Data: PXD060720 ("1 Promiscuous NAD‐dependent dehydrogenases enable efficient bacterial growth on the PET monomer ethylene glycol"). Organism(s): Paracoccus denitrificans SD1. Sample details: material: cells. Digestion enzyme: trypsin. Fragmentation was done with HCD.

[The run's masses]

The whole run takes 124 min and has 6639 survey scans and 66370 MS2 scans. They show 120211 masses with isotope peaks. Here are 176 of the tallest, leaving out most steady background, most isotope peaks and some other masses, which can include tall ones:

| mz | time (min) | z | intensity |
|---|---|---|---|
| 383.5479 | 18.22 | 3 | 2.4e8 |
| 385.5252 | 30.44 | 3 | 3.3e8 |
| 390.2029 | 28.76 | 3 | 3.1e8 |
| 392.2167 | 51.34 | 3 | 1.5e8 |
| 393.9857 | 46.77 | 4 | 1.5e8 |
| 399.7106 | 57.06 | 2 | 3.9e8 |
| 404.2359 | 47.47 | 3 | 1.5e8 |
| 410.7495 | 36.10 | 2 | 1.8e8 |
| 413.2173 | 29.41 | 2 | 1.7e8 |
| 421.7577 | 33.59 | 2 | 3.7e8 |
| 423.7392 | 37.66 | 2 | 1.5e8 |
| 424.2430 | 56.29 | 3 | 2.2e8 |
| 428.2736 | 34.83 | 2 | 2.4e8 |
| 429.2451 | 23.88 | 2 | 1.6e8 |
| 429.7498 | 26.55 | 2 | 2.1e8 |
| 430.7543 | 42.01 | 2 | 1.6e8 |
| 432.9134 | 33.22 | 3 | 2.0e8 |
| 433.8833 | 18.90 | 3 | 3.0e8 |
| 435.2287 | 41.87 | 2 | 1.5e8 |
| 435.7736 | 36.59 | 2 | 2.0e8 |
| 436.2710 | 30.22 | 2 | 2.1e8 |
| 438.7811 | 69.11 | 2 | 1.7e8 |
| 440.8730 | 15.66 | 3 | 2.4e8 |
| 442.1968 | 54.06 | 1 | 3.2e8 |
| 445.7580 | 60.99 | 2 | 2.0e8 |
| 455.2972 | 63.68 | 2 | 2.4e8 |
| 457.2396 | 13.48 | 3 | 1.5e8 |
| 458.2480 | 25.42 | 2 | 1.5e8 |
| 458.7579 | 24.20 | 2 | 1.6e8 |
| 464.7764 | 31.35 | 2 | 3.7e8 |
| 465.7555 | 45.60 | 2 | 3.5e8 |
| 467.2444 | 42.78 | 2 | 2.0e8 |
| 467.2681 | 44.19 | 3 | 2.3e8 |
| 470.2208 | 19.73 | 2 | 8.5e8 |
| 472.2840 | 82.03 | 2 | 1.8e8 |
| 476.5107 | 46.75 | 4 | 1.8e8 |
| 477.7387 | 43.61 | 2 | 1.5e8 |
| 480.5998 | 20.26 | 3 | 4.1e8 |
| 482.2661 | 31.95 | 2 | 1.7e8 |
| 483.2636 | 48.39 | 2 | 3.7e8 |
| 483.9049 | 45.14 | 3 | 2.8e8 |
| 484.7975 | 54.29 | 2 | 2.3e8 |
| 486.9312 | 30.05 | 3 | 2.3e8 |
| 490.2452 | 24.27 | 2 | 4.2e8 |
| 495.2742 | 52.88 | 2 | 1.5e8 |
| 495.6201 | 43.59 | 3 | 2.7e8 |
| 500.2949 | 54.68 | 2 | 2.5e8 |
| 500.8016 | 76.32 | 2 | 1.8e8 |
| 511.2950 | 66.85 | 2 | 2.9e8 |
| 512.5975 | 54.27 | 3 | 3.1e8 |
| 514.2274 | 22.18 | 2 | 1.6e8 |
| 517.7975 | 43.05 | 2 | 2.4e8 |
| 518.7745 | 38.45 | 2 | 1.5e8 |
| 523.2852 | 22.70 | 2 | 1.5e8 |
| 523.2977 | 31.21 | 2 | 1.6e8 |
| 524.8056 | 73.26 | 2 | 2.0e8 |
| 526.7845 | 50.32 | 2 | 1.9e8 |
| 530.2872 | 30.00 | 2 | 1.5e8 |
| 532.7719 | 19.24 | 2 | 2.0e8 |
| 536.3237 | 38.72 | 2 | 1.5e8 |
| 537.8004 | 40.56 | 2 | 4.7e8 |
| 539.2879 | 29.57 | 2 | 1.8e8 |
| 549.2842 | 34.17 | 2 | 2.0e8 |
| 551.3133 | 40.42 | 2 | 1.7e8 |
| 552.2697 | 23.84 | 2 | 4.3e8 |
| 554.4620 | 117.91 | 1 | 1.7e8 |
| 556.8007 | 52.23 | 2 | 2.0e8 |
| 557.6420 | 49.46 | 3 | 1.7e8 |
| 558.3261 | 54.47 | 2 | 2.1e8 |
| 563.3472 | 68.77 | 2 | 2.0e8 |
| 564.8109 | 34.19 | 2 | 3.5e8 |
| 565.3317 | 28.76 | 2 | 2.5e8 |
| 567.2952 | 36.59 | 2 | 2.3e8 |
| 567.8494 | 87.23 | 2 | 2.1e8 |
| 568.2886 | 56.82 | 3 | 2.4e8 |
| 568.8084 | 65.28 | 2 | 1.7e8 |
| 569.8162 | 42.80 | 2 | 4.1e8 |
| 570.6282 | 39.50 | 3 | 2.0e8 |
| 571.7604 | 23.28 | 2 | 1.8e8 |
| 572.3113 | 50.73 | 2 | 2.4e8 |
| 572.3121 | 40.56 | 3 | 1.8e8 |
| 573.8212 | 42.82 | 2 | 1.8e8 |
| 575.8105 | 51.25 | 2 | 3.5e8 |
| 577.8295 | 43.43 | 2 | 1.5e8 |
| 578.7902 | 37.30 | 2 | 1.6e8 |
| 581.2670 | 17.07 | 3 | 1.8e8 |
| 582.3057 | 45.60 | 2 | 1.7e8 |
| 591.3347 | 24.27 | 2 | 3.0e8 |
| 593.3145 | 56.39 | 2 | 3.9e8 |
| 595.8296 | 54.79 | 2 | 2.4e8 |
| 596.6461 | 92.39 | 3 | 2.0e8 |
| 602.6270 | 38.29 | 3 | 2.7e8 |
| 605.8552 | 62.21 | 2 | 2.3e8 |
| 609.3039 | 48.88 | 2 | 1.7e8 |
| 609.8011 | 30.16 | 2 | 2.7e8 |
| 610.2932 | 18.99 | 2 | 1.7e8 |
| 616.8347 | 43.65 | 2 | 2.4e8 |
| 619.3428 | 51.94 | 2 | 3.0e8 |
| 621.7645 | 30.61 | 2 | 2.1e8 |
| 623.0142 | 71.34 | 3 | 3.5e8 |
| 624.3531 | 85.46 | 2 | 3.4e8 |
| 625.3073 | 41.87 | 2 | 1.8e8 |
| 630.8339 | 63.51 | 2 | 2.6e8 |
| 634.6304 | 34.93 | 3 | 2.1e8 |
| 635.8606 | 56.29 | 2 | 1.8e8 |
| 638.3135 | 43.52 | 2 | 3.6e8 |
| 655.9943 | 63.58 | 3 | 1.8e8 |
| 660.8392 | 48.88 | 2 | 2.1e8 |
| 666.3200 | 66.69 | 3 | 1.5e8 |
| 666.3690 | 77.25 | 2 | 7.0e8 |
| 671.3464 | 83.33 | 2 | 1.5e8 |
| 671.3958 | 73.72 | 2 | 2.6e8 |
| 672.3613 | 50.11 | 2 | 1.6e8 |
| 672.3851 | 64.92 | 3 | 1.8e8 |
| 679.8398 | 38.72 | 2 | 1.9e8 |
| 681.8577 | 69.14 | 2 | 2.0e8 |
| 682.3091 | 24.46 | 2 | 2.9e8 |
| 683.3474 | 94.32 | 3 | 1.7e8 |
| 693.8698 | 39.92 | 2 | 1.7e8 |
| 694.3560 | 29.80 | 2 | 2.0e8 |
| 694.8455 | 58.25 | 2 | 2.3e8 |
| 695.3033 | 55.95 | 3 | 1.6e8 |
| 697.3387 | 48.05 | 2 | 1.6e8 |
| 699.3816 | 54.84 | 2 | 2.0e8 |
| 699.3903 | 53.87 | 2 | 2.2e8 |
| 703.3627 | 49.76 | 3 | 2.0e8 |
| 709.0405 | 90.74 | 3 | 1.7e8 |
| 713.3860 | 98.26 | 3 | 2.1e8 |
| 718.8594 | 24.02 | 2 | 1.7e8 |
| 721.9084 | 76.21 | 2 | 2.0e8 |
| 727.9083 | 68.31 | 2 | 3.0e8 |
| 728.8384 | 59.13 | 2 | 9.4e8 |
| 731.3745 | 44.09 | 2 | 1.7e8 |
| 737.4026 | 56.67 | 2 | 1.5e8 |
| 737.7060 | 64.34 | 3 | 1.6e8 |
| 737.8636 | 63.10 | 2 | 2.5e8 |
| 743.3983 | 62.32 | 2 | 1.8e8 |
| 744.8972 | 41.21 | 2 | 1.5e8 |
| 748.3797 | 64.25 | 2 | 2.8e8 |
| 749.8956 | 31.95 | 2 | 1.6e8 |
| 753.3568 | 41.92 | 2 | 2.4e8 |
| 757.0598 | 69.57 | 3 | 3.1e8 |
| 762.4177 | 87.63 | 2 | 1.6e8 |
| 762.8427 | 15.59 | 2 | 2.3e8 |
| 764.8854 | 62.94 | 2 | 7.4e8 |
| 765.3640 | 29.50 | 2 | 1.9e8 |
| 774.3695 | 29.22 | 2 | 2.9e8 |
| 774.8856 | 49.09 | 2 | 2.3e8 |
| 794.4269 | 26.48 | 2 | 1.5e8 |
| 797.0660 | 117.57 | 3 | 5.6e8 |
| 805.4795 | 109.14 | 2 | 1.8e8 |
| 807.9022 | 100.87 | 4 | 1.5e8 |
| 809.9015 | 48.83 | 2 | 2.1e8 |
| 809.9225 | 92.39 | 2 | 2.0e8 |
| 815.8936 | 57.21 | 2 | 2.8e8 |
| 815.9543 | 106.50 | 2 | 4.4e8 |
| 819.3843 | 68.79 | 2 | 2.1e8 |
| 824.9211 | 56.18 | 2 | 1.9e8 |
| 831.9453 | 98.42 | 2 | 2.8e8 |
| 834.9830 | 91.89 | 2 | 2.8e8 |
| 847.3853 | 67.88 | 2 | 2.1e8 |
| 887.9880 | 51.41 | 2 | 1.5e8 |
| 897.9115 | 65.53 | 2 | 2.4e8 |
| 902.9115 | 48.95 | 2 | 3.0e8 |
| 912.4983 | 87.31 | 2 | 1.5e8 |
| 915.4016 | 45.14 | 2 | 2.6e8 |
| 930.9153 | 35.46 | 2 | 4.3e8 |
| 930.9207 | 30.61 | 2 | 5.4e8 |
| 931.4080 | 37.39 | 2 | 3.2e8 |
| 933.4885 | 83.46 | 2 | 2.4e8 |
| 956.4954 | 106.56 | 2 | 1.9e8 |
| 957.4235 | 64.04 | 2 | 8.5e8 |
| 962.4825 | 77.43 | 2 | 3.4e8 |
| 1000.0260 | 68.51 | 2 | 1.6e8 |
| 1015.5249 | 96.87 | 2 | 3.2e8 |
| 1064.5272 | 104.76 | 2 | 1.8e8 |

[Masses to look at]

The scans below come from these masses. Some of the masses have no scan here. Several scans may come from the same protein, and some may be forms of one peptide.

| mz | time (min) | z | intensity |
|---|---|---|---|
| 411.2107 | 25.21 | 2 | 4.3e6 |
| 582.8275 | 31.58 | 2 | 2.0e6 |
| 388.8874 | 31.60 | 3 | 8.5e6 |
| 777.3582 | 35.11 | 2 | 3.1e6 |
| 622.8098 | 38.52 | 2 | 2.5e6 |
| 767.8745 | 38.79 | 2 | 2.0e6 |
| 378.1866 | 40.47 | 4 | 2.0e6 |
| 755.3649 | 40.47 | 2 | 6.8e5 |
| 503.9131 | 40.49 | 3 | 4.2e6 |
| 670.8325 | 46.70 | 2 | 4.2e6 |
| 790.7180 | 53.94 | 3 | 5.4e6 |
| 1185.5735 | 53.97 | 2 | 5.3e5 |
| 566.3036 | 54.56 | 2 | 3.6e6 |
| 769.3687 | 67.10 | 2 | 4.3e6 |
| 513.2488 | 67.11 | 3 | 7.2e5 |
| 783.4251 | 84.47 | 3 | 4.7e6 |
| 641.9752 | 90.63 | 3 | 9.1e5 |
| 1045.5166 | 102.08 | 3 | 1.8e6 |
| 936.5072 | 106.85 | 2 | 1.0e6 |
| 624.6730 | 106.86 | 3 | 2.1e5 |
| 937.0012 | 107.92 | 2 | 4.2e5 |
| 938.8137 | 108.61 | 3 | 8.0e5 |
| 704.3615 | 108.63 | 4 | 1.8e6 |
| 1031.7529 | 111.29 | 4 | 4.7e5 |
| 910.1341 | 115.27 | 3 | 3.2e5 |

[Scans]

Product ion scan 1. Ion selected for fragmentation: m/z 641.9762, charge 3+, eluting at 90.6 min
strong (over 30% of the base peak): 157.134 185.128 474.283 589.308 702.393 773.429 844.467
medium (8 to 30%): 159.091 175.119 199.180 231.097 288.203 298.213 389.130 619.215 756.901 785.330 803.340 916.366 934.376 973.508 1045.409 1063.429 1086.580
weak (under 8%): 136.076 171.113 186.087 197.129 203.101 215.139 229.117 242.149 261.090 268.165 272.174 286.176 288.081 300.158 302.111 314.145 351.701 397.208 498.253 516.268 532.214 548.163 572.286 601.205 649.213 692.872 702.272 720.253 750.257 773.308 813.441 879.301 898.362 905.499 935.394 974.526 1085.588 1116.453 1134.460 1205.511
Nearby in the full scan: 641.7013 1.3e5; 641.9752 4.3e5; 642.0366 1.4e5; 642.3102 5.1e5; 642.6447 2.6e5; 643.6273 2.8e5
Match: no peptide assigned

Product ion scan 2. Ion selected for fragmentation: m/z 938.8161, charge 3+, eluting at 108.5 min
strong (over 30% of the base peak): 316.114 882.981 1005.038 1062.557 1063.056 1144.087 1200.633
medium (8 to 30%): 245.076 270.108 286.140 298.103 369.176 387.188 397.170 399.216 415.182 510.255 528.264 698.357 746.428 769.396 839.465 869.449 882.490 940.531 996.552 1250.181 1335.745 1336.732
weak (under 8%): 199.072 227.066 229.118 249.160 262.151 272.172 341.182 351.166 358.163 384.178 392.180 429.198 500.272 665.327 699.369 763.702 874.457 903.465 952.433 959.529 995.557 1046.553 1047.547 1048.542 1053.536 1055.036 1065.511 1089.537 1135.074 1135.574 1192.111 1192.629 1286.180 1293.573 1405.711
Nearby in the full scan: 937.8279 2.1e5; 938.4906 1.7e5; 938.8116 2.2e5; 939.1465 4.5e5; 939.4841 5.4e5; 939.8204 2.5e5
Match: EDAVLYDMLSWRPSGVILAGLEHSR
Assignment confidence: 99%
Source protein: Periplasmic binding protein/LacI transcriptional regulator (Pden_1978, A1B3H6)
Fragment annotation:
mz,ion
227.066,b2-H2O+
245.076,b2+
262.151,y2+
286.140,internal DAV
298.103,b3-H2O+
316.114,b3+
341.182,internal PSGV
387.188,a4+
392.180,internal LYD
397.170,b4-H2O+
399.216,y3+
415.182,b4+
500.272,a5+
510.255,b5-H2O+
528.264,b5+
698.357,y6+
746.428,y14++
769.396,y7+
839.465,y15++
874.457,y16-NH3++
882.490,y8+
882.981,y16++
995.557,y9+
1005.038,y18++
1053.536,y19-H2O++
1062.557,y19++
1063.056,y19++ 13C
1135.074,b21-H2O++
1135.574,b21-NH3++
1144.087,b21++
1192.111,y21-NH3++
1200.633,y21++
1250.181,y22++
1335.745,y13+

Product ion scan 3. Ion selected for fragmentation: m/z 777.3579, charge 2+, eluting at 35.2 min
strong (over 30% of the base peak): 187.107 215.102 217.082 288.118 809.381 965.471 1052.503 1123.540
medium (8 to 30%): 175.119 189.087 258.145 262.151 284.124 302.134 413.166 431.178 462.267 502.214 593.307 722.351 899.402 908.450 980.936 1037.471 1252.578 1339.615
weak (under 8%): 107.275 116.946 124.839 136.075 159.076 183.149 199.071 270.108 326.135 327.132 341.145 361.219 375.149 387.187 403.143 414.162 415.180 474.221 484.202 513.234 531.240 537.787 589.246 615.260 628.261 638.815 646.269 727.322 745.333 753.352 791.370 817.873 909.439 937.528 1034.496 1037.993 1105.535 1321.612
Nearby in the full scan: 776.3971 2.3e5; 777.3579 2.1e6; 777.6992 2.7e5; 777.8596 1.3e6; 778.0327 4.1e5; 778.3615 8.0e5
Match: DVSEASGVSEMTVSR
Assignment confidence: 99%
Source protein: Periplasmic binding protein/LacI transcriptional regulator (Pden_1978, A1B3H6)
Fragment annotation:
mz,ion
159.076,internal AS
175.119,y1+
187.107,a2+
189.087,internal SE-CO
199.071,internal SE-H2O
215.102,b2+
217.082,internal SE
262.151,y2+
270.108,internal SEA-H2O
284.124,b3-H2O+
288.118,internal SEA
302.134,b3+
361.219,y3+
375.149,internal SEAS
387.187,internal VSEA
413.166,b4-H2O+
431.178,b4+
462.267,y4+
474.221,a5+
484.202,b5-H2O+
502.214,b5+
589.246,b6+
593.307,y5+
628.261,b7-H2O+
646.269,b7+
722.351,y6+
727.322,b8-H2O+
745.333,b8+
791.370,y7-H2O+
809.381,y7+
908.450,y8+
965.471,y9+
1034.496,y10-H2O+
1052.503,y10+
1105.535,y11-H2O+
1123.540,y11+
1252.578,y12+
1321.612,y13-H2O+
1339.615,y13+

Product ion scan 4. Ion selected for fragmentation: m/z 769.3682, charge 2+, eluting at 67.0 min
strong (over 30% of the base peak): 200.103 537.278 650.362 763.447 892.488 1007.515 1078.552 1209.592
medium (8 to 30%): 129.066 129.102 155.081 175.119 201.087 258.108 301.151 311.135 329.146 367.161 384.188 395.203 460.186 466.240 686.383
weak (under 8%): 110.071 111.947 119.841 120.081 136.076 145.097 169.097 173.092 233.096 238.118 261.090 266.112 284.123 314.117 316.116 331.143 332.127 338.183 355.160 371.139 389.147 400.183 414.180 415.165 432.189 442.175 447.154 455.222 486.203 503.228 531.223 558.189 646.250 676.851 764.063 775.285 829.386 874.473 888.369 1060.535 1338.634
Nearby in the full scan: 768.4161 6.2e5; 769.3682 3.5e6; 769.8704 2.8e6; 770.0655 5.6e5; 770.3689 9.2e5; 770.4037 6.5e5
Match: AGAEMADEILAAGYR
Assignment confidence: 99%
Source protein: Periplasmic binding protein/LacI transcriptional regulator (Pden_1978, A1B3H6)
Fragment annotation:
mz,ion
129.066,b2+
136.076,imm Y
173.092,internal AE-CO
175.119,y1+
200.103,b3+
201.087,internal AE
233.096,internal EM-CO
258.108,internal GAE
261.090,internal EM
301.151,a4+
311.135,b4-H2O+
314.117,internal AEM-H2O
316.116,internal ADE
329.146,b4+
332.127,internal AEM
338.183,y2+
389.147,internal GAEM
395.203,y3+
432.189,a5+
442.175,b5-H2O+
447.154,internal EMAD
460.186,b5+
466.240,y4+
503.228,a6+
531.223,b6+
537.278,y5+
646.250,b7+
650.362,y6+
763.447,y7+
775.285,b8+
874.473,y8-H2O+
888.369,b9+
892.488,y8+
1007.515,y9+
1060.535,y10-H2O+
1078.552,y10+
1209.592,y11+
1338.634,y12+

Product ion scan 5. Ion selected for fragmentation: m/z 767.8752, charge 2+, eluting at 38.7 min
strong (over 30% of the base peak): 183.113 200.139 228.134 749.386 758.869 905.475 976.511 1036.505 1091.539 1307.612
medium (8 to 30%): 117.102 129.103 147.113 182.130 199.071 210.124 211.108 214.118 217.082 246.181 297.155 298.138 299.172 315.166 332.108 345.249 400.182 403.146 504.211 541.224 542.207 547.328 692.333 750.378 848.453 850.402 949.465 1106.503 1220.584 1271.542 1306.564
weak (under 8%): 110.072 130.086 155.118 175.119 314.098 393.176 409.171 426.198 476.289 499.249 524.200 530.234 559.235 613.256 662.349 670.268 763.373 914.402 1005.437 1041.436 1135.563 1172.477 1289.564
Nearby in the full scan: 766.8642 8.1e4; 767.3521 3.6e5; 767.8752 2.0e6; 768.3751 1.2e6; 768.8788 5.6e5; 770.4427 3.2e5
Match: QVSEDAGVSDAMVVK
Assignment confidence: 99%
Source protein: Transcriptional regulator, RpiR family (Pden_0250, A1AYM0)
Fragment annotation:
mz,ion
129.103,y1-H2O+
130.086,y1-NH3+
147.113,y1+
199.071,internal SE-H2O
200.139,a2+
210.124,b2-H2O+
211.108,b2-NH3+
217.082,internal SE
228.134,b2+
246.181,y2+
297.155,b3-H2O+
298.138,b3-NH3+
314.098,internal SED-H2O
315.166,b3+
332.108,internal SED
345.249,y3+
403.146,internal SEDA
426.198,b4-H2O+
476.289,y4+
541.224,b5-H2O+
542.207,b5-NH3+
547.328,y5+
559.235,b5+
662.349,y6+
670.268,b7-NH3+
749.386,y7+
758.869,precursor-H2O++
848.453,y8+
905.475,y9+
976.511,y10+
1091.539,y11+
1172.477,b12-H2O+
1220.584,y12+
1289.564,b13+
1307.612,y13+

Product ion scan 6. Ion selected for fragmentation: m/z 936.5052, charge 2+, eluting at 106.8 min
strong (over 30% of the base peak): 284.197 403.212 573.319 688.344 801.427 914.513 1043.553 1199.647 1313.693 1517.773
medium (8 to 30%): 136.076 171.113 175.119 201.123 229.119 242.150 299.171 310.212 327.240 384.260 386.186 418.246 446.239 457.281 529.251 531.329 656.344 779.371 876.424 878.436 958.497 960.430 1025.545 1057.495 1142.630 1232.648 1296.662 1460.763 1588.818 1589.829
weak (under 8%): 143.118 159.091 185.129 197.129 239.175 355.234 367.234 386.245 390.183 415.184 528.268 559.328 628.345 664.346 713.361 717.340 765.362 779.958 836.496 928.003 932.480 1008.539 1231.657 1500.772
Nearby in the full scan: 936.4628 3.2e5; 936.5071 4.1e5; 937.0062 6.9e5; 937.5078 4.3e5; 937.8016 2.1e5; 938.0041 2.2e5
Match: LGLAGFNGVELLDGLPMR
Assignment confidence: 99%
Source protein: Periplasmic binding protein/LacI transcriptional regulator (Pden_1978, A1B3H6)
Fragment annotation:
mz,ion
143.118,a2+
171.113,b2+
175.119,y1+
185.129,internal LA
201.123,internal VE-CO
229.119,internal VE
242.150,internal GLA
284.197,b3+
299.171,internal GLAG
327.240,a4+
355.234,b4+
386.186,y3-NH3+
403.212,y3+
531.329,a6+
559.328,b6+
573.319,y5+
656.344,b7-NH3+
688.344,y6+
713.361,b8-NH3+
801.427,y7+
914.513,y8+
928.003,precursor-NH3++
958.497,b10+
1025.545,y9-H2O+
1043.553,y9+
1142.630,y10+
1199.647,y11+
1296.662,y12-NH3+
1313.693,y12+
1460.763,y13+
1500.772,y14-NH3+
1517.773,y14+
1588.818,y15+
1589.829,y15+ 13C

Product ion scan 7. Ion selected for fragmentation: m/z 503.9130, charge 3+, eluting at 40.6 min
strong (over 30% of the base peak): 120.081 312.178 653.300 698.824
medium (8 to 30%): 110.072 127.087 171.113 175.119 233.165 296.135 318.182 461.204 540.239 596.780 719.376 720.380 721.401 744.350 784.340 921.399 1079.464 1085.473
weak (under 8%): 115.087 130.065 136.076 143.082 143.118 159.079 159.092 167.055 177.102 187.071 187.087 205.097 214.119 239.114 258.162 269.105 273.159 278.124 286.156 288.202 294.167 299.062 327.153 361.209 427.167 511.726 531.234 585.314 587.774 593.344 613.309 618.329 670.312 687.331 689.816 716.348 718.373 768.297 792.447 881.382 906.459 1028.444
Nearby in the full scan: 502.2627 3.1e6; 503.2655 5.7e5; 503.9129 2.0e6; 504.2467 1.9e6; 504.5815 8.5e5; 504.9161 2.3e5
Match: IGFIGTHMPEDHR
Assignment confidence: 99%
Source protein: Periplasmic binding protein/LacI transcriptional regulator (Pden_1978, A1B3H6)
Fragment annotation:
mz,ion
110.072,imm H
120.081,imm F
143.118,a2+
171.113,b2+
175.119,y1+
177.102,internal GF-CO
205.097,internal GF
239.114,internal TH
269.105,internal HM
278.124,internal GTH-H2O
294.167,y2-H2O+
296.135,internal GTH
312.178,y2+
318.182,b3+
327.153,y5++
461.204,y7++
511.726,y8++
531.234,y9-H2O++
540.239,y9++
587.774,y10-H2O++
596.780,y10++
653.300,y5+
670.312,y11++
689.816,y12-H2O++
698.824,y12++
784.340,y6+
921.399,y7+
1079.464,y9+

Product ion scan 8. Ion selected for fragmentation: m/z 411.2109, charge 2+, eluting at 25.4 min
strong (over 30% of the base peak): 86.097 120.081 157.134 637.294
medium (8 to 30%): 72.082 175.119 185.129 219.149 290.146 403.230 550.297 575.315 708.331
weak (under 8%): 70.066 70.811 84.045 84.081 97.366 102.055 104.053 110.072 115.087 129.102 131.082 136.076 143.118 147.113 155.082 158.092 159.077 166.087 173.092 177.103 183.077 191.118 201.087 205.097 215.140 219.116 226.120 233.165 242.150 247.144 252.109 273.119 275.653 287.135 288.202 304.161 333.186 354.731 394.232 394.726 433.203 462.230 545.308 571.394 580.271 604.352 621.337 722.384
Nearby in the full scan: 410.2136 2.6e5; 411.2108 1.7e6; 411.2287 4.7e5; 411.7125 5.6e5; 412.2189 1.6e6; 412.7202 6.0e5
Match: LAGFEER
Assignment confidence: 99%
Source protein: Periplasmic binding protein/LacI transcriptional regulator (Pden_1978, A1B3H6)
Fragment annotation:
mz,ion
84.045,imm E-H2O
86.097,imm L/I
102.055,imm E
120.081,imm F
157.134,a2+
158.092,y1-NH3+
175.119,y1+
177.103,internal GF-CO
185.129,b2+
205.097,internal GF
242.150,b3+
287.135,y2-NH3+
304.161,y2+
433.203,y3+
580.271,y4+
637.294,y5+
708.331,y6+

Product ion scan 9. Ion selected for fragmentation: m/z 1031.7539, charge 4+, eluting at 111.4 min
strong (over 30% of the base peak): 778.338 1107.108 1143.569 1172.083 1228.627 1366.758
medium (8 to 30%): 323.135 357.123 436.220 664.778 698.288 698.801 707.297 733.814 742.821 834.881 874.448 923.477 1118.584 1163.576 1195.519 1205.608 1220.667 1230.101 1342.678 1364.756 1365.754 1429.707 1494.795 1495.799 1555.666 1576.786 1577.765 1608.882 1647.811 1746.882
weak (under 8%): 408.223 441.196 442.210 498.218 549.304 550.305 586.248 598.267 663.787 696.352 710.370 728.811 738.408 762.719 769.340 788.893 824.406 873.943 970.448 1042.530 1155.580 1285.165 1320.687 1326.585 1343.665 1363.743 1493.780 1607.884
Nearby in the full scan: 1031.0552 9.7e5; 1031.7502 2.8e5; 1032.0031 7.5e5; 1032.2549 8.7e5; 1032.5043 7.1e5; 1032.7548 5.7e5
Match: AGVQDDPHMMLMSAALLGPEDVVVAFSHSGTTSNVIEAAR
Assignment confidence: 90%
Source protein: Transcriptional regulator, RpiR family (Pden_0250, A1AYM0)
Fragment annotation:
mz,ion
441.196,internal PEDV
586.248,b6+
598.267,b11++
663.787,b12++
707.297,b13++
733.814,b14-H2O++
742.821,b14++
762.719,y22+++
769.340,b15-H2O++
778.338,b15++
788.893,y15++
824.406,y16++
834.881,b16++
873.943,y17++
874.448,y17++ 13C
923.477,y18++
1118.584,y11+
1143.569,y22++
1163.576,y23-NH3++
1172.083,y23++
1195.519,b11+
1205.608,y12+
1228.627,y24++
1230.101,b24-H2O++
1285.165,y25++
1320.687,y26++
1342.678,y13+
1429.707,y14+
1555.666,b15+
1576.786,y15+
1647.811,y16+
1746.882,y17+

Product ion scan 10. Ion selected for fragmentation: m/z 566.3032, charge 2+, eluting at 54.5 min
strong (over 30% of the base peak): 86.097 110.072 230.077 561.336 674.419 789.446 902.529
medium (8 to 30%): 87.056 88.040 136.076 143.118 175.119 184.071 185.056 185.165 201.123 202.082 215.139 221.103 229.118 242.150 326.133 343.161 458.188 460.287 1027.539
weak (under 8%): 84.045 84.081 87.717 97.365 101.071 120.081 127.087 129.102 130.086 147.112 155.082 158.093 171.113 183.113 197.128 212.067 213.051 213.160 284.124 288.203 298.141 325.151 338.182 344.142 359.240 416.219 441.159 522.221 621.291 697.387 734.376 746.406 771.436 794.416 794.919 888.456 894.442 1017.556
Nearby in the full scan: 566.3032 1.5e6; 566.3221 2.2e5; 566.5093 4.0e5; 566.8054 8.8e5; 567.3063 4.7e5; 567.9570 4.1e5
Match: NDLDLTTALR
Assignment confidence: 99%
Source protein: Transcriptional regulator, RpiR family (Pden_0250, A1AYM0)
Fragment annotation:
mz,ion
86.097,imm L/I
87.056,a1+
88.040,imm D
158.093,y1-NH3+
175.119,y1+
197.128,internal LT-H2O
201.123,internal DL-CO
202.082,a2+
212.067,b2-H2O+
213.051,b2-NH3+
215.139,internal LT
229.118,internal DL
230.077,b2+
288.203,y2+
325.151,b3-H2O+
326.133,b3-NH3+
343.161,b3+
344.142,internal DLD
359.240,y3+
441.159,b4-NH3+
458.188,b4+
460.287,y4+
561.336,y5+
674.419,y6+
771.436,y7-H2O+
789.446,y7+
902.529,y8+
1017.556,y9+
Likely co-fragmented peptide: ELGPLVDEMK (2+, m/z 565.79): y1+ 147.112, y4+ 522.221, y5+ 621.291, y6+ 734.376, y8+ 888.456

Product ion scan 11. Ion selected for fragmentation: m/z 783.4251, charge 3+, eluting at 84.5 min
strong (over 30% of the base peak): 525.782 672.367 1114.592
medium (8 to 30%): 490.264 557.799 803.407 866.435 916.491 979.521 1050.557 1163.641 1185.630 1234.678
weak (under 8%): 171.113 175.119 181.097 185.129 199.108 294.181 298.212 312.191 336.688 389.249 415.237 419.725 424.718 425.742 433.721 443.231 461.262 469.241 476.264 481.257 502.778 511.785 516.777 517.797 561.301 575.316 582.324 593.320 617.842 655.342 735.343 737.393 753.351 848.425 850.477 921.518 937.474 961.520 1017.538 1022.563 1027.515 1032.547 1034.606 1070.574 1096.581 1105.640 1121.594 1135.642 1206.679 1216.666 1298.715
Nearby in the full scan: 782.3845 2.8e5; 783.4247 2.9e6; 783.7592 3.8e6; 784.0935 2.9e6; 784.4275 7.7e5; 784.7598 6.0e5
Match: EPRPESGIIALAPTIMPGETIR
Assignment confidence: 99%
Source protein: Periplasmic binding protein/LacI transcriptional regulator (Pden_1978, A1B3H6)
Fragment annotation:
mz,ion
171.113,internal GI
175.119,y1+
185.129,internal IA
199.108,a2+
294.181,internal PTI-H2O
298.212,internal IIA
312.191,internal PTI
336.688,y6++
389.249,y3+
424.718,b8-H2O++
433.721,b8++
443.231,internal PTIM
481.257,b9-H2O++
490.264,b9++
516.777,b10-H2O++
525.782,b10++
557.799,y10++
575.316,y5+
582.324,b11++
593.320,y11++
617.842,b12++
655.342,y6-NH3+
672.367,y6+
735.343,b7-H2O+
753.351,b7+
803.407,y7+
848.425,b8-H2O+
866.435,b8+
916.491,y8+
979.521,b9+
1017.538,y9+
1022.563,a10+
1032.547,b10-H2O+
1050.557,b10+
1096.581,y10-H2O+
1114.592,y10+
1135.642,a11+
1163.641,b11+
1185.630,y11+
1206.679,a12+
1216.666,b12-H2O+
1234.678,b12+
1298.715,y12+

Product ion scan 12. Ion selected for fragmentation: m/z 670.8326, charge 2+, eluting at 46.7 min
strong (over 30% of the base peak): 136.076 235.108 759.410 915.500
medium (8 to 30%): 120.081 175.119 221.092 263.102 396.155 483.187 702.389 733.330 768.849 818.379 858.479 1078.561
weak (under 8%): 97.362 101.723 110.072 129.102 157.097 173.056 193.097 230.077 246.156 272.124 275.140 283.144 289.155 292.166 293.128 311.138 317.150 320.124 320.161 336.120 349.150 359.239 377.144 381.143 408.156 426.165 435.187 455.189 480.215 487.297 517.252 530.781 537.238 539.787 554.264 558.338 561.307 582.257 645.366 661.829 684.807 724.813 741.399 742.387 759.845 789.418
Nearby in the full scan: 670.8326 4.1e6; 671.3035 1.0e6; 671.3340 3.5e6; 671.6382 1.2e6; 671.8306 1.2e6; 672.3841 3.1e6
Match: DFYGVGGSAQIAR
Assignment confidence: 99%
Source protein: Transcriptional regulator, RpiR family (Pden_0250, A1AYM0)
Fragment annotation:
mz,ion
120.081,imm F
129.102,internal GV-CO
136.076,imm Y
157.097,internal GV
175.119,y1+
193.097,internal YG-CO
221.092,internal YG
235.108,a2+
246.156,y2+
263.102,b2+
283.144,internal FY-CO
311.138,internal FY
320.161,internal YGV
359.239,y3+
408.156,b3-H2O+
426.165,b3+
455.189,a4+
483.187,b4+
487.297,y4+
530.781,y11-H2O++
539.787,y11++
554.264,a5+
558.338,y5+
582.257,b5+
645.366,y6+
661.829,precursor-H2O++
702.389,y7+
741.399,y8-H2O+
742.387,y8-NH3+
759.410,y8+
858.479,y9+
915.500,y10+
1078.561,y11+

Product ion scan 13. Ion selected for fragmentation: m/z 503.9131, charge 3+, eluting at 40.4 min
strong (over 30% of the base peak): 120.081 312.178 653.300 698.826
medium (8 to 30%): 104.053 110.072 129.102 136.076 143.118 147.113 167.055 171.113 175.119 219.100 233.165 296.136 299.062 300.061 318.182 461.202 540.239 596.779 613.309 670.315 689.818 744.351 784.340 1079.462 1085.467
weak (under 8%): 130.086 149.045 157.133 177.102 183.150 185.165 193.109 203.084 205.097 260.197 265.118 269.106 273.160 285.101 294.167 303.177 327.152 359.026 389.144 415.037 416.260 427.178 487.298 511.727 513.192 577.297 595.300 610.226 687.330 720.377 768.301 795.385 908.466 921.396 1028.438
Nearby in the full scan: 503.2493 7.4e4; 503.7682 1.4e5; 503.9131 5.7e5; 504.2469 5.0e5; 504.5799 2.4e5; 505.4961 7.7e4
The same precursor as scan 7 and at about the same time. Recurring here: that scan's y7+, y7++, y8++, y9+, y9++, y10++, y11++ and y12++.
Match: IGFIGTHMPEDHR
Assignment confidence: 99%
Source protein: Periplasmic binding protein/LacI transcriptional regulator (Pden_1978, A1B3H6)
Fragment annotation:
mz,ion
104.053,imm M
110.072,imm H
120.081,imm F
143.118,a2+
171.113,b2+
175.119,y1+
177.102,internal GF-CO
205.097,internal GF
269.106,internal HM
294.167,y2-H2O+
296.136,internal GTH
312.178,y2+
318.182,b3+
327.152,y5++
427.178,internal GTHM
461.202,y7++
511.727,y8++
540.239,y9++
596.779,y10++
653.300,y5+
670.315,y11++
689.818,y12-H2O++
698.826,y12++
784.340,y6+
921.396,y7+
1079.462,y9+

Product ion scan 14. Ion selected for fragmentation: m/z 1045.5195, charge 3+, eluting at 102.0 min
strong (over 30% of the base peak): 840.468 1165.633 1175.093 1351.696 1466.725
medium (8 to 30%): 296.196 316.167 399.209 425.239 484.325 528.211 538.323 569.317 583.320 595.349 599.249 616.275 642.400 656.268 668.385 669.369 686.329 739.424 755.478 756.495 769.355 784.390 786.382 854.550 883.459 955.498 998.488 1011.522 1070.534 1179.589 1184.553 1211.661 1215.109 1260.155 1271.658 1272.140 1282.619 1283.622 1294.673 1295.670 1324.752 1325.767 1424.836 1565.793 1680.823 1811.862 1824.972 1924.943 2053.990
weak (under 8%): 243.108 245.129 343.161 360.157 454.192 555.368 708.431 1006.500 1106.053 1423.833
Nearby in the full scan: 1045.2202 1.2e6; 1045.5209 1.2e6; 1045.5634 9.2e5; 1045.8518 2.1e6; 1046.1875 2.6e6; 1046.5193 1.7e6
Match: AMLDNAGLPVVEIMDVDGEPIDTAVGISHR
Assignment confidence: 99%
Source protein: Periplasmic binding protein/LacI transcriptional regulator (Pden_1978, A1B3H6)
Fragment annotation:
mz,ion
243.108,internal NAG
296.196,internal PVV
316.167,b3+
343.161,internal LDN
360.157,internal MLD
399.209,y3+
425.239,internal PVVE
528.211,b5-NH3+
538.323,internal PVVEI
569.317,y5+
583.320,y11++
599.249,b6-NH3+
616.275,b6+
656.268,b7-NH3+
668.385,y6+
669.369,internal PVVEIM
739.424,y7+
769.355,b8-NH3+
786.382,b8+
840.468,y8+
955.498,y9+
1165.633,y11+
1175.093,y22++
1260.155,y24++
1294.673,y12+
1295.670,y25++
1351.696,y13+
1466.725,y14+
1565.793,y15+
1680.823,y16+
1811.862,y17+
1924.943,y18+
2053.990,y19+

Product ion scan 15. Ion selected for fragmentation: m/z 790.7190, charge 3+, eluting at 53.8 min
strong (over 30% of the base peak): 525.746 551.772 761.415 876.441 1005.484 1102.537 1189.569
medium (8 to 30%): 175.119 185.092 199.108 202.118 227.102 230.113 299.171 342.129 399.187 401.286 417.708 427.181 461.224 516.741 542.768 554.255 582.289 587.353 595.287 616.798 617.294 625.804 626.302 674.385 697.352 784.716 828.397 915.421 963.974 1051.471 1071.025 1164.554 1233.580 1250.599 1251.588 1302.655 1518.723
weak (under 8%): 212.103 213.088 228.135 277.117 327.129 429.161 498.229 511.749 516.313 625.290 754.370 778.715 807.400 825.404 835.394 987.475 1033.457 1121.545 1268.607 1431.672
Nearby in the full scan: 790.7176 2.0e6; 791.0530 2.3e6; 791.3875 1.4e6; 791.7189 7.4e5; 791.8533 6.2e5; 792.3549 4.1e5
Match: QTDVASLHSEISPEDSSADIIR
Assignment confidence: 99%
Source protein: Transcriptional regulator, RpiR family (Pden_0250, A1AYM0)
Fragment annotation:
mz,ion
175.119,y1+
185.092,internal SP
199.108,internal PE-CO
202.118,a2+
212.103,b2-H2O+
213.088,b2-NH3+
227.102,internal PE
230.113,b2+
327.129,b3-H2O+
342.129,internal PED
401.286,y3+
417.708,b8-H2O++
427.181,b4-NH3+
429.161,internal SPED
461.224,b9-H2O++
516.313,y4+
525.746,b10-H2O++
542.768,y10-H2O++
551.772,y10++
582.289,b11-H2O++
587.353,y5+
595.287,y11++
625.804,b12-H2O++
626.302,b12-NH3++
674.385,y6+
697.352,b7-H2O+
761.415,y7+
784.716,precursor-H2O+++
828.397,y15++
835.394,b8-NH3+
876.441,y8+
963.974,y18++
987.475,y9-H2O+
1005.484,y9+
1033.457,b20-NH3++
1051.471,b10-NH3+
1071.025,y20++
1102.537,y10+
1121.545,y21++
1164.554,b11-NH3+
1189.569,y11+
1250.599,b12-H2O+
1251.588,b12-NH3+
1268.607,b12+
1302.655,y12+
1518.723,y14+

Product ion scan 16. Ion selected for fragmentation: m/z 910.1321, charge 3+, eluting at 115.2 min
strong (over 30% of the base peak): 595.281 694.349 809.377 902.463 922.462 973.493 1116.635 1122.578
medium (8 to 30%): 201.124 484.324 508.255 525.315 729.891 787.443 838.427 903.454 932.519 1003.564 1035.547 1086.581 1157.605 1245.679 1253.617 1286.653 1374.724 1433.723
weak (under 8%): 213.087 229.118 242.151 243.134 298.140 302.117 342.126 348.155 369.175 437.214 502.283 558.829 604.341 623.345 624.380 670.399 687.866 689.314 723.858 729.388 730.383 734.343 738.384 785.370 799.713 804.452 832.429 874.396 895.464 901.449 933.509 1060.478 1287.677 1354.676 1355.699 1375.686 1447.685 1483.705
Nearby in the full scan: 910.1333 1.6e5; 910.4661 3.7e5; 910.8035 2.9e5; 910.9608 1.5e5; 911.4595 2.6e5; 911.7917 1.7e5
Match: KVFQTSIQALEETMSIIDVSAFDR
Assignment confidence: 99%
Source protein: Transcriptional regulator, RpiR family (Pden_0250, A1AYM0)
Fragment annotation:
mz,ion
201.124,internal SI
229.118,internal ID
242.151,internal IQ
243.134,internal LE
298.140,y5++
437.214,y3+
502.283,b9++
508.255,y4+
558.829,b10++
595.281,y5+
604.341,b5+
623.345,b11++
687.866,b12++
694.349,y6+
729.388,b13-H2O++
738.384,b13++
787.443,b7-NH3+
804.452,b7+
809.377,y7+
838.427,b15-H2O++
895.464,b16-NH3++
922.462,y8+
932.519,b8+
1003.564,b9+
1035.547,y9+
1116.635,b10+
1122.578,y10+
1245.679,b11+
1253.617,y11+
1354.676,y12+
1374.724,b12+
1483.705,y13+

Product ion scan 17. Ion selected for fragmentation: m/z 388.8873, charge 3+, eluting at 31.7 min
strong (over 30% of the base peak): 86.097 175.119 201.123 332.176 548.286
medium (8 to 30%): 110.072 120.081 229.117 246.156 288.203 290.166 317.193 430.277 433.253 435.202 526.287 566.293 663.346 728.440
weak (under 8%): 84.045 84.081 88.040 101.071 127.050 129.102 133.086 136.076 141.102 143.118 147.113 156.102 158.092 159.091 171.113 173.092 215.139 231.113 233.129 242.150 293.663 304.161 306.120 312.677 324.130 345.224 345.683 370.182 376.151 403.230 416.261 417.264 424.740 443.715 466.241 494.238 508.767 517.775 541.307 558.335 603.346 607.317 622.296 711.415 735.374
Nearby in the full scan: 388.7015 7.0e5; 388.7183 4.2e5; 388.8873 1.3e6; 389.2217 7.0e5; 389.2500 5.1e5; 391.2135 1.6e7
Match: LGEHGLQLAAR
Assignment confidence: 99%
Source protein: Periplasmic binding protein/LacI transcriptional regulator (Pden_1978, A1B3H6)
Fragment annotation:
mz,ion
84.045,imm E-H2O
86.097,imm L/I
101.071,imm Q
110.072,imm H
143.118,a2+
158.092,y1-NH3+
171.113,b2+
175.119,y1+
242.150,internal LQ
246.156,y2+
304.161,b6++
306.120,internal GEH-H2O
317.193,y3+
324.130,internal GEH
430.277,y4+
433.253,y8++
466.241,a5+
494.238,b5+
517.775,y10-NH3++
526.287,y10++
541.307,y5-NH3+
558.335,y5+
607.317,b6+
711.415,y7-NH3+
728.440,y7+
735.374,b7+

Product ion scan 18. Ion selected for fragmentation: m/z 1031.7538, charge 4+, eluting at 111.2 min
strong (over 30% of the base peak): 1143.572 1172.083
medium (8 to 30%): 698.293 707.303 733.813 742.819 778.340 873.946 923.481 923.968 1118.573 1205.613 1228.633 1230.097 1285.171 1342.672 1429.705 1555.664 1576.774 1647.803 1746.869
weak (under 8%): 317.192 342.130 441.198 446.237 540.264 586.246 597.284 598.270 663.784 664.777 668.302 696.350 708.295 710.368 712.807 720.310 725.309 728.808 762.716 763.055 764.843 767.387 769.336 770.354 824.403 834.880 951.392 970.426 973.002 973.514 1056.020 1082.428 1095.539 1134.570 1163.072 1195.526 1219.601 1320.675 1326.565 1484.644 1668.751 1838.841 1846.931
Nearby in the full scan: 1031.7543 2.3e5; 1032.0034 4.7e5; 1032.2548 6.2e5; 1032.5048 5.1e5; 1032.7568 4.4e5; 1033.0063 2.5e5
The same precursor as scan 9 and at about the same time. The peaks in common include scan 9's y17++, y18++, y22++, y22+++, y23++, y24++, y25++ and y26++.
Match: AGVQDDPHMMLMSAALLGPEDVVVAFSHSGTTSNVIEAAR
Assignment confidence: 99%
Source protein: Transcriptional regulator, RpiR family (Pden_0250, A1AYM0)
Fragment annotation:
mz,ion
317.192,y3+
342.130,internal PED
441.198,internal PEDV
446.237,y4+
540.264,internal PEDVV
586.246,b6+
598.270,b11++
663.784,b12++
698.293,b13-H2O++
707.303,b13++
733.813,b14-H2O++
742.819,b14++
762.716,y22+++
763.055,y22+++ 13C
769.336,b15-H2O++
778.340,b15++
824.403,y16++
834.880,b16++
873.946,y17++
923.481,y18++
951.392,b9+
973.002,y19++
1082.428,b10+
1118.573,y11+
1134.570,y22-H2O++
1143.572,y22++
1163.072,y23-H2O++
1172.083,y23++
1195.526,b11+
1205.613,y12+
1219.601,y24-H2O++
1228.633,y24++
1230.097,b24-H2O++
1285.171,y25++
1320.675,y26++
1326.565,b12+
1342.672,y13+
1429.705,y14+
1484.644,b14+
1555.664,b15+
1576.774,y15+
1647.803,y16+
1668.751,b16+
1746.869,y17+
1838.841,b18+

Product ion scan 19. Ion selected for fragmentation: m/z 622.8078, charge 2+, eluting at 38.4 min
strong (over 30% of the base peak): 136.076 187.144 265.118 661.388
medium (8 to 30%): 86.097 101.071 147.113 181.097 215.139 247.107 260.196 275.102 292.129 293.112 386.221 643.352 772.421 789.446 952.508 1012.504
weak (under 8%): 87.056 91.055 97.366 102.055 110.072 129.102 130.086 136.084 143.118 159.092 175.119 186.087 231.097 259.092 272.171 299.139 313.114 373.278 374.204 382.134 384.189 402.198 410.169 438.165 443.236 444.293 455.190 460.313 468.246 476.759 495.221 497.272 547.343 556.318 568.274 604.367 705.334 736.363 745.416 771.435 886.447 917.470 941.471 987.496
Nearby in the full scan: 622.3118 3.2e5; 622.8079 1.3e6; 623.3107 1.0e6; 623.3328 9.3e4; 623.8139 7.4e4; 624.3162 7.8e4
Match: EYYQGGSSLLK
Assignment confidence: 90%
Source protein: Periplasmic binding protein/LacI transcriptional regulator (Pden_1978, A1B3H6)
Fragment annotation:
mz,ion
86.097,imm L/I
101.071,imm Q
102.055,a1+
129.102,y1-H2O+
130.086,y1-NH3+
136.076,imm Y
147.113,y1+
186.087,internal QG
260.196,y2+
265.118,a2+
275.102,b2-H2O+
292.129,internal YQ
293.112,b2+
373.278,y3+
386.221,y8-H2O++
438.165,b3-H2O+
455.190,internal YYQ
460.313,y4+
468.246,y9-NH3++
476.759,y9++
547.343,y5+
604.367,y6+
661.388,y7+
771.435,y8-H2O+
772.421,y8-NH3+
789.446,y8+
952.508,y9+

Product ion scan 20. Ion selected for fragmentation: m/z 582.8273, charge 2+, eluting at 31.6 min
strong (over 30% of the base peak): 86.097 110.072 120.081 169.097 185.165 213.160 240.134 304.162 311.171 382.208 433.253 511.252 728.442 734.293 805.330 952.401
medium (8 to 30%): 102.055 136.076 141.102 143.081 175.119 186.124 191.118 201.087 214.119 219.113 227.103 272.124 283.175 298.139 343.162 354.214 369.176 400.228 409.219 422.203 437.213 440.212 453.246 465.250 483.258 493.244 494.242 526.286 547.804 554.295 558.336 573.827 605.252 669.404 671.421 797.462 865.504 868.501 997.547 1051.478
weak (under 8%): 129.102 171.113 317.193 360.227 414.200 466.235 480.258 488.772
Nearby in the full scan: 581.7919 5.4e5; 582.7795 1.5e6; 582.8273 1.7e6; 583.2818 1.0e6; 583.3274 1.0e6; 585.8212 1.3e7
Same neutral mass as scan 17, in a different charge state and at about the same time. The peaks in common include scan 17's b2+, b6++, y1+, y3+, y5+, y7+, y8++ and y10++.
Match: LGEHGLQLAAR
Assignment confidence: 99%
Source protein: Periplasmic binding protein/LacI transcriptional regulator (Pden_1978, A1B3H6)
Fragment annotation:
mz,ion
86.097,imm L/I
102.055,imm E
110.072,imm H
171.113,b2+
175.119,y1+
304.162,b6++
317.193,y3+
409.219,a4+
433.253,y8++
437.213,b4+
488.772,y9-H2O++
526.286,y10++
558.336,y5+
573.827,precursor-H2O++
671.421,y6+
728.442,y7+
865.504,y8+
Likely co-fragmented peptide: IVFAEGEDER (2+, m/z 582.78): b2+ 213.160, b3+ 360.227, y5+ 605.252, y6+ 734.293, y7+ 805.330, y8+ 952.401

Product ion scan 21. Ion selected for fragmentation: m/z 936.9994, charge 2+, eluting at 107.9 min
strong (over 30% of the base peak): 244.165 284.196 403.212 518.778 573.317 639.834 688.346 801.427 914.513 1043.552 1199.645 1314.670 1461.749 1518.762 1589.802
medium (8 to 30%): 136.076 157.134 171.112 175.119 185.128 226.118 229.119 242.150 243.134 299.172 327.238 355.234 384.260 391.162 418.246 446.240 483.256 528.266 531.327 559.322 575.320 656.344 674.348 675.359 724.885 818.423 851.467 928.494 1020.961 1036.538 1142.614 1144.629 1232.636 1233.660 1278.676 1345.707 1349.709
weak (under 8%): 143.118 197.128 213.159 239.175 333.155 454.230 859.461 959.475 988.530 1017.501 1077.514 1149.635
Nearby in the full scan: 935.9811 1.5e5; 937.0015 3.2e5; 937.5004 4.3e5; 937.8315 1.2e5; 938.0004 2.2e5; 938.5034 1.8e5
Compared with scan 6, this peptide measures about 0.99 Da heavier. Shared peaks include scan 6's y3+, y5+, y6+, y7+, y8+, y9+, y10+ and y11+. Moved by the same mass: scan 6's b10+ to 959.475, y12+ to 1314.670, y13+ to 1461.749, y14+ to 1518.762, y15+ to 1589.802.
Match: LGLAGFN(+0.98)GVELLDGLPMR
Assignment confidence: 99%
Source protein: Periplasmic binding protein/LacI transcriptional regulator (Pden_1978, A1B3H6)
Fragment annotation:
mz,ion
143.118,a2+
157.134,internal LA-CO
171.112,b2+
175.119,y1+
185.128,internal LA
229.119,internal VE
242.150,internal GLA
243.134,internal EL
284.196,b3+
299.172,internal GLAG
327.238,a4+
355.234,b4+
391.162,internal AGFN(+0.98)
403.212,y3+
531.327,a6+
559.322,b6+
573.317,y5+
656.344,b7-H2O+
674.348,b7+
688.346,y6+
801.427,y7+
914.513,y8+
928.494,precursor-NH3++
959.475,b10+
1043.552,y9+
1142.614,y10+
1199.645,y11+
1314.670,y12+
1461.749,y13+
1518.762,y14+
1589.802,y15+

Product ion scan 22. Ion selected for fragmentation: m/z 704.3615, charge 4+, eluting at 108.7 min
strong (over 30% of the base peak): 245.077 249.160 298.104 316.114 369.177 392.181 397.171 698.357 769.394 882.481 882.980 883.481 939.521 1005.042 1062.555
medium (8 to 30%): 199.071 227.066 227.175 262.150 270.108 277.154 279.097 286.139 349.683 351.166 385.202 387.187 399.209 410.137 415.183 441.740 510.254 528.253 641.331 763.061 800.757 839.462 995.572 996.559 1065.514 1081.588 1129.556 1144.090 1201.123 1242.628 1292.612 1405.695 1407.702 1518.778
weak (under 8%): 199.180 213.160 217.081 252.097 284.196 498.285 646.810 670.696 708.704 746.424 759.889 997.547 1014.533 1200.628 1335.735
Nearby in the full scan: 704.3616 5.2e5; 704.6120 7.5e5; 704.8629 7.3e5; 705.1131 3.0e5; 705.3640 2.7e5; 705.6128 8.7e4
Same neutral mass as scan 2, in a different charge state and at about the same time. Recurring here: that scan's y9+, y13+, y14++, y15++, y16++, y18++, y19++ and y21++.
Match: EDAVLYDMLSWRPSGVILAGLEHSR
Assignment confidence: 99%
Source protein: Periplasmic binding protein/LacI transcriptional regulator (Pden_1978, A1B3H6)
Fragment annotation:
mz,ion
199.180,internal IL-CO
213.160,internal VL
217.081,a2+
227.066,b2-H2O+
227.175,internal IL
245.077,b2+
249.160,internal LY-CO
262.150,y2+
277.154,internal LY
279.097,internal YD
284.196,internal AVL
286.139,internal DAV
298.104,b3-H2O+
316.114,b3+
349.683,y6++
385.202,y7++
387.187,a4+
392.181,internal LYD
397.171,b4-H2O+
399.209,y3+
410.137,internal YDM
415.183,b4+
441.740,y8++
498.285,y9++
510.254,b5-H2O+
528.253,y4+
641.331,y5+
698.357,y6+
708.704,y19+++
746.424,y14++
763.061,y20+++
769.394,y7+
800.757,y21+++
839.462,y15++
882.481,y8+
882.980,y16++
883.481,y16++ 13C
939.521,y17++
995.572,y9+
1005.042,y18++
1062.555,y19++
1144.090,b21++
1200.628,y21++
1201.123,y21++ 13C
1335.735,y13+

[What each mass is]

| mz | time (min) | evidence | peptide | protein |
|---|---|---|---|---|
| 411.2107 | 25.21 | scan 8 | LAGFEER | Periplasmic binding protein/LacI transcriptional regulator (A1B3H6) |
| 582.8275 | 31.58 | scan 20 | LGEHGLQLAAR | Periplasmic binding protein/LacI transcriptional regulator (A1B3H6) |
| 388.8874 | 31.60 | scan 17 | LGEHGLQLAAR | Periplasmic binding protein/LacI transcriptional regulator (A1B3H6) |
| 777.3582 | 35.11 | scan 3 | DVSEASGVSEMTVSR | Periplasmic binding protein/LacI transcriptional regulator (A1B3H6) |
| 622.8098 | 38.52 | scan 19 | EYYQGGSSLLK | Periplasmic binding protein/LacI transcriptional regulator (A1B3H6) |
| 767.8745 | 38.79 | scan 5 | QVSEDAGVSDAMVVK | Transcriptional regulator, RpiR family (A1AYM0) |
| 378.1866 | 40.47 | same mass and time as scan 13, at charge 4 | IGFIGTHMPEDHR | Periplasmic binding protein/LacI transcriptional regulator (A1B3H6) |
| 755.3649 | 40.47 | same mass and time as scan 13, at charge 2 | IGFIGTHMPEDHR | Periplasmic binding protein/LacI transcriptional regulator (A1B3H6) |
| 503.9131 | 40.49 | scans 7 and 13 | IGFIGTHMPEDHR | Periplasmic binding protein/LacI transcriptional regulator (A1B3H6) |
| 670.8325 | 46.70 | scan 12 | DFYGVGGSAQIAR | Transcriptional regulator, RpiR family (A1AYM0) |
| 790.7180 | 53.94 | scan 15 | QTDVASLHSEISPEDSSADIIR | Transcriptional regulator, RpiR family (A1AYM0) |
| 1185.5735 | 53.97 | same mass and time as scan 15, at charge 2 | QTDVASLHSEISPEDSSADIIR | Transcriptional regulator, RpiR family (A1AYM0) |
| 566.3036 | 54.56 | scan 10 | NDLDLTTALR | Transcriptional regulator, RpiR family (A1AYM0) |
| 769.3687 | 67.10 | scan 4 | AGAEMADEILAAGYR | Periplasmic binding protein/LacI transcriptional regulator (A1B3H6) |
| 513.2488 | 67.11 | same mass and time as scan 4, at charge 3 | AGAEMADEILAAGYR | Periplasmic binding protein/LacI transcriptional regulator (A1B3H6) |
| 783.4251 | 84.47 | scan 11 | EPRPESGIIALAPTIMPGETIR | Periplasmic binding protein/LacI transcriptional regulator (A1B3H6) |
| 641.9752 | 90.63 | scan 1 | unlabelled | - |
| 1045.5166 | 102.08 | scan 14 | AMLDNAGLPVVEIMDVDGEPIDTAVGISHR | Periplasmic binding protein/LacI transcriptional regulator (A1B3H6) |
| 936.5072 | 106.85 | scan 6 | LGLAGFNGVELLDGLPMR | Periplasmic binding protein/LacI transcriptional regulator (A1B3H6) |
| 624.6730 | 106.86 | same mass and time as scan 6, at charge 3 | LGLAGFNGVELLDGLPMR | Periplasmic binding protein/LacI transcriptional regulator (A1B3H6) |
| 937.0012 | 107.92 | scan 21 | LGLAGFN(+0.98)GVELLDGLPMR | Periplasmic binding protein/LacI transcriptional regulator (A1B3H6) |
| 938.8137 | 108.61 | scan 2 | EDAVLYDMLSWRPSGVILAGLEHSR | Periplasmic binding protein/LacI transcriptional regulator (A1B3H6) |
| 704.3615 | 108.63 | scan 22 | EDAVLYDMLSWRPSGVILAGLEHSR | Periplasmic binding protein/LacI transcriptional regulator (A1B3H6) |
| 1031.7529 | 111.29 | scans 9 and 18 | AGVQDDPHMMLMSAALLGPEDVVVAFSHSGTTSNVIEAAR | Transcriptional regulator, RpiR family (A1AYM0) |
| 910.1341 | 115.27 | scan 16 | KVFQTSIQALEETMSIIDVSAFDR | Transcriptional regulator, RpiR family (A1AYM0) |

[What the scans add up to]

- Scans 2, 3, 4, 6, 7, 8, 11, 13, 14, 17, 19, 20, 21 and 22: 10 peptides of Periplasmic binding protein/LacI transcriptional regulator (Pden_1978, A1B3H6). These scans cover residues 14-28, 112-136, 140-169, 171-185, 187-199, 204-232, 276-293 and 316-337 of its 339 residues.
- Scans 5, 9, 10, 12, 15, 16 and 18: 6 peptides of Transcriptional regulator, RpiR family (Pden_0250, A1AYM0). These scans cover residues 36-60, 82-127, 139-151 and 164-203 of its 287 residues.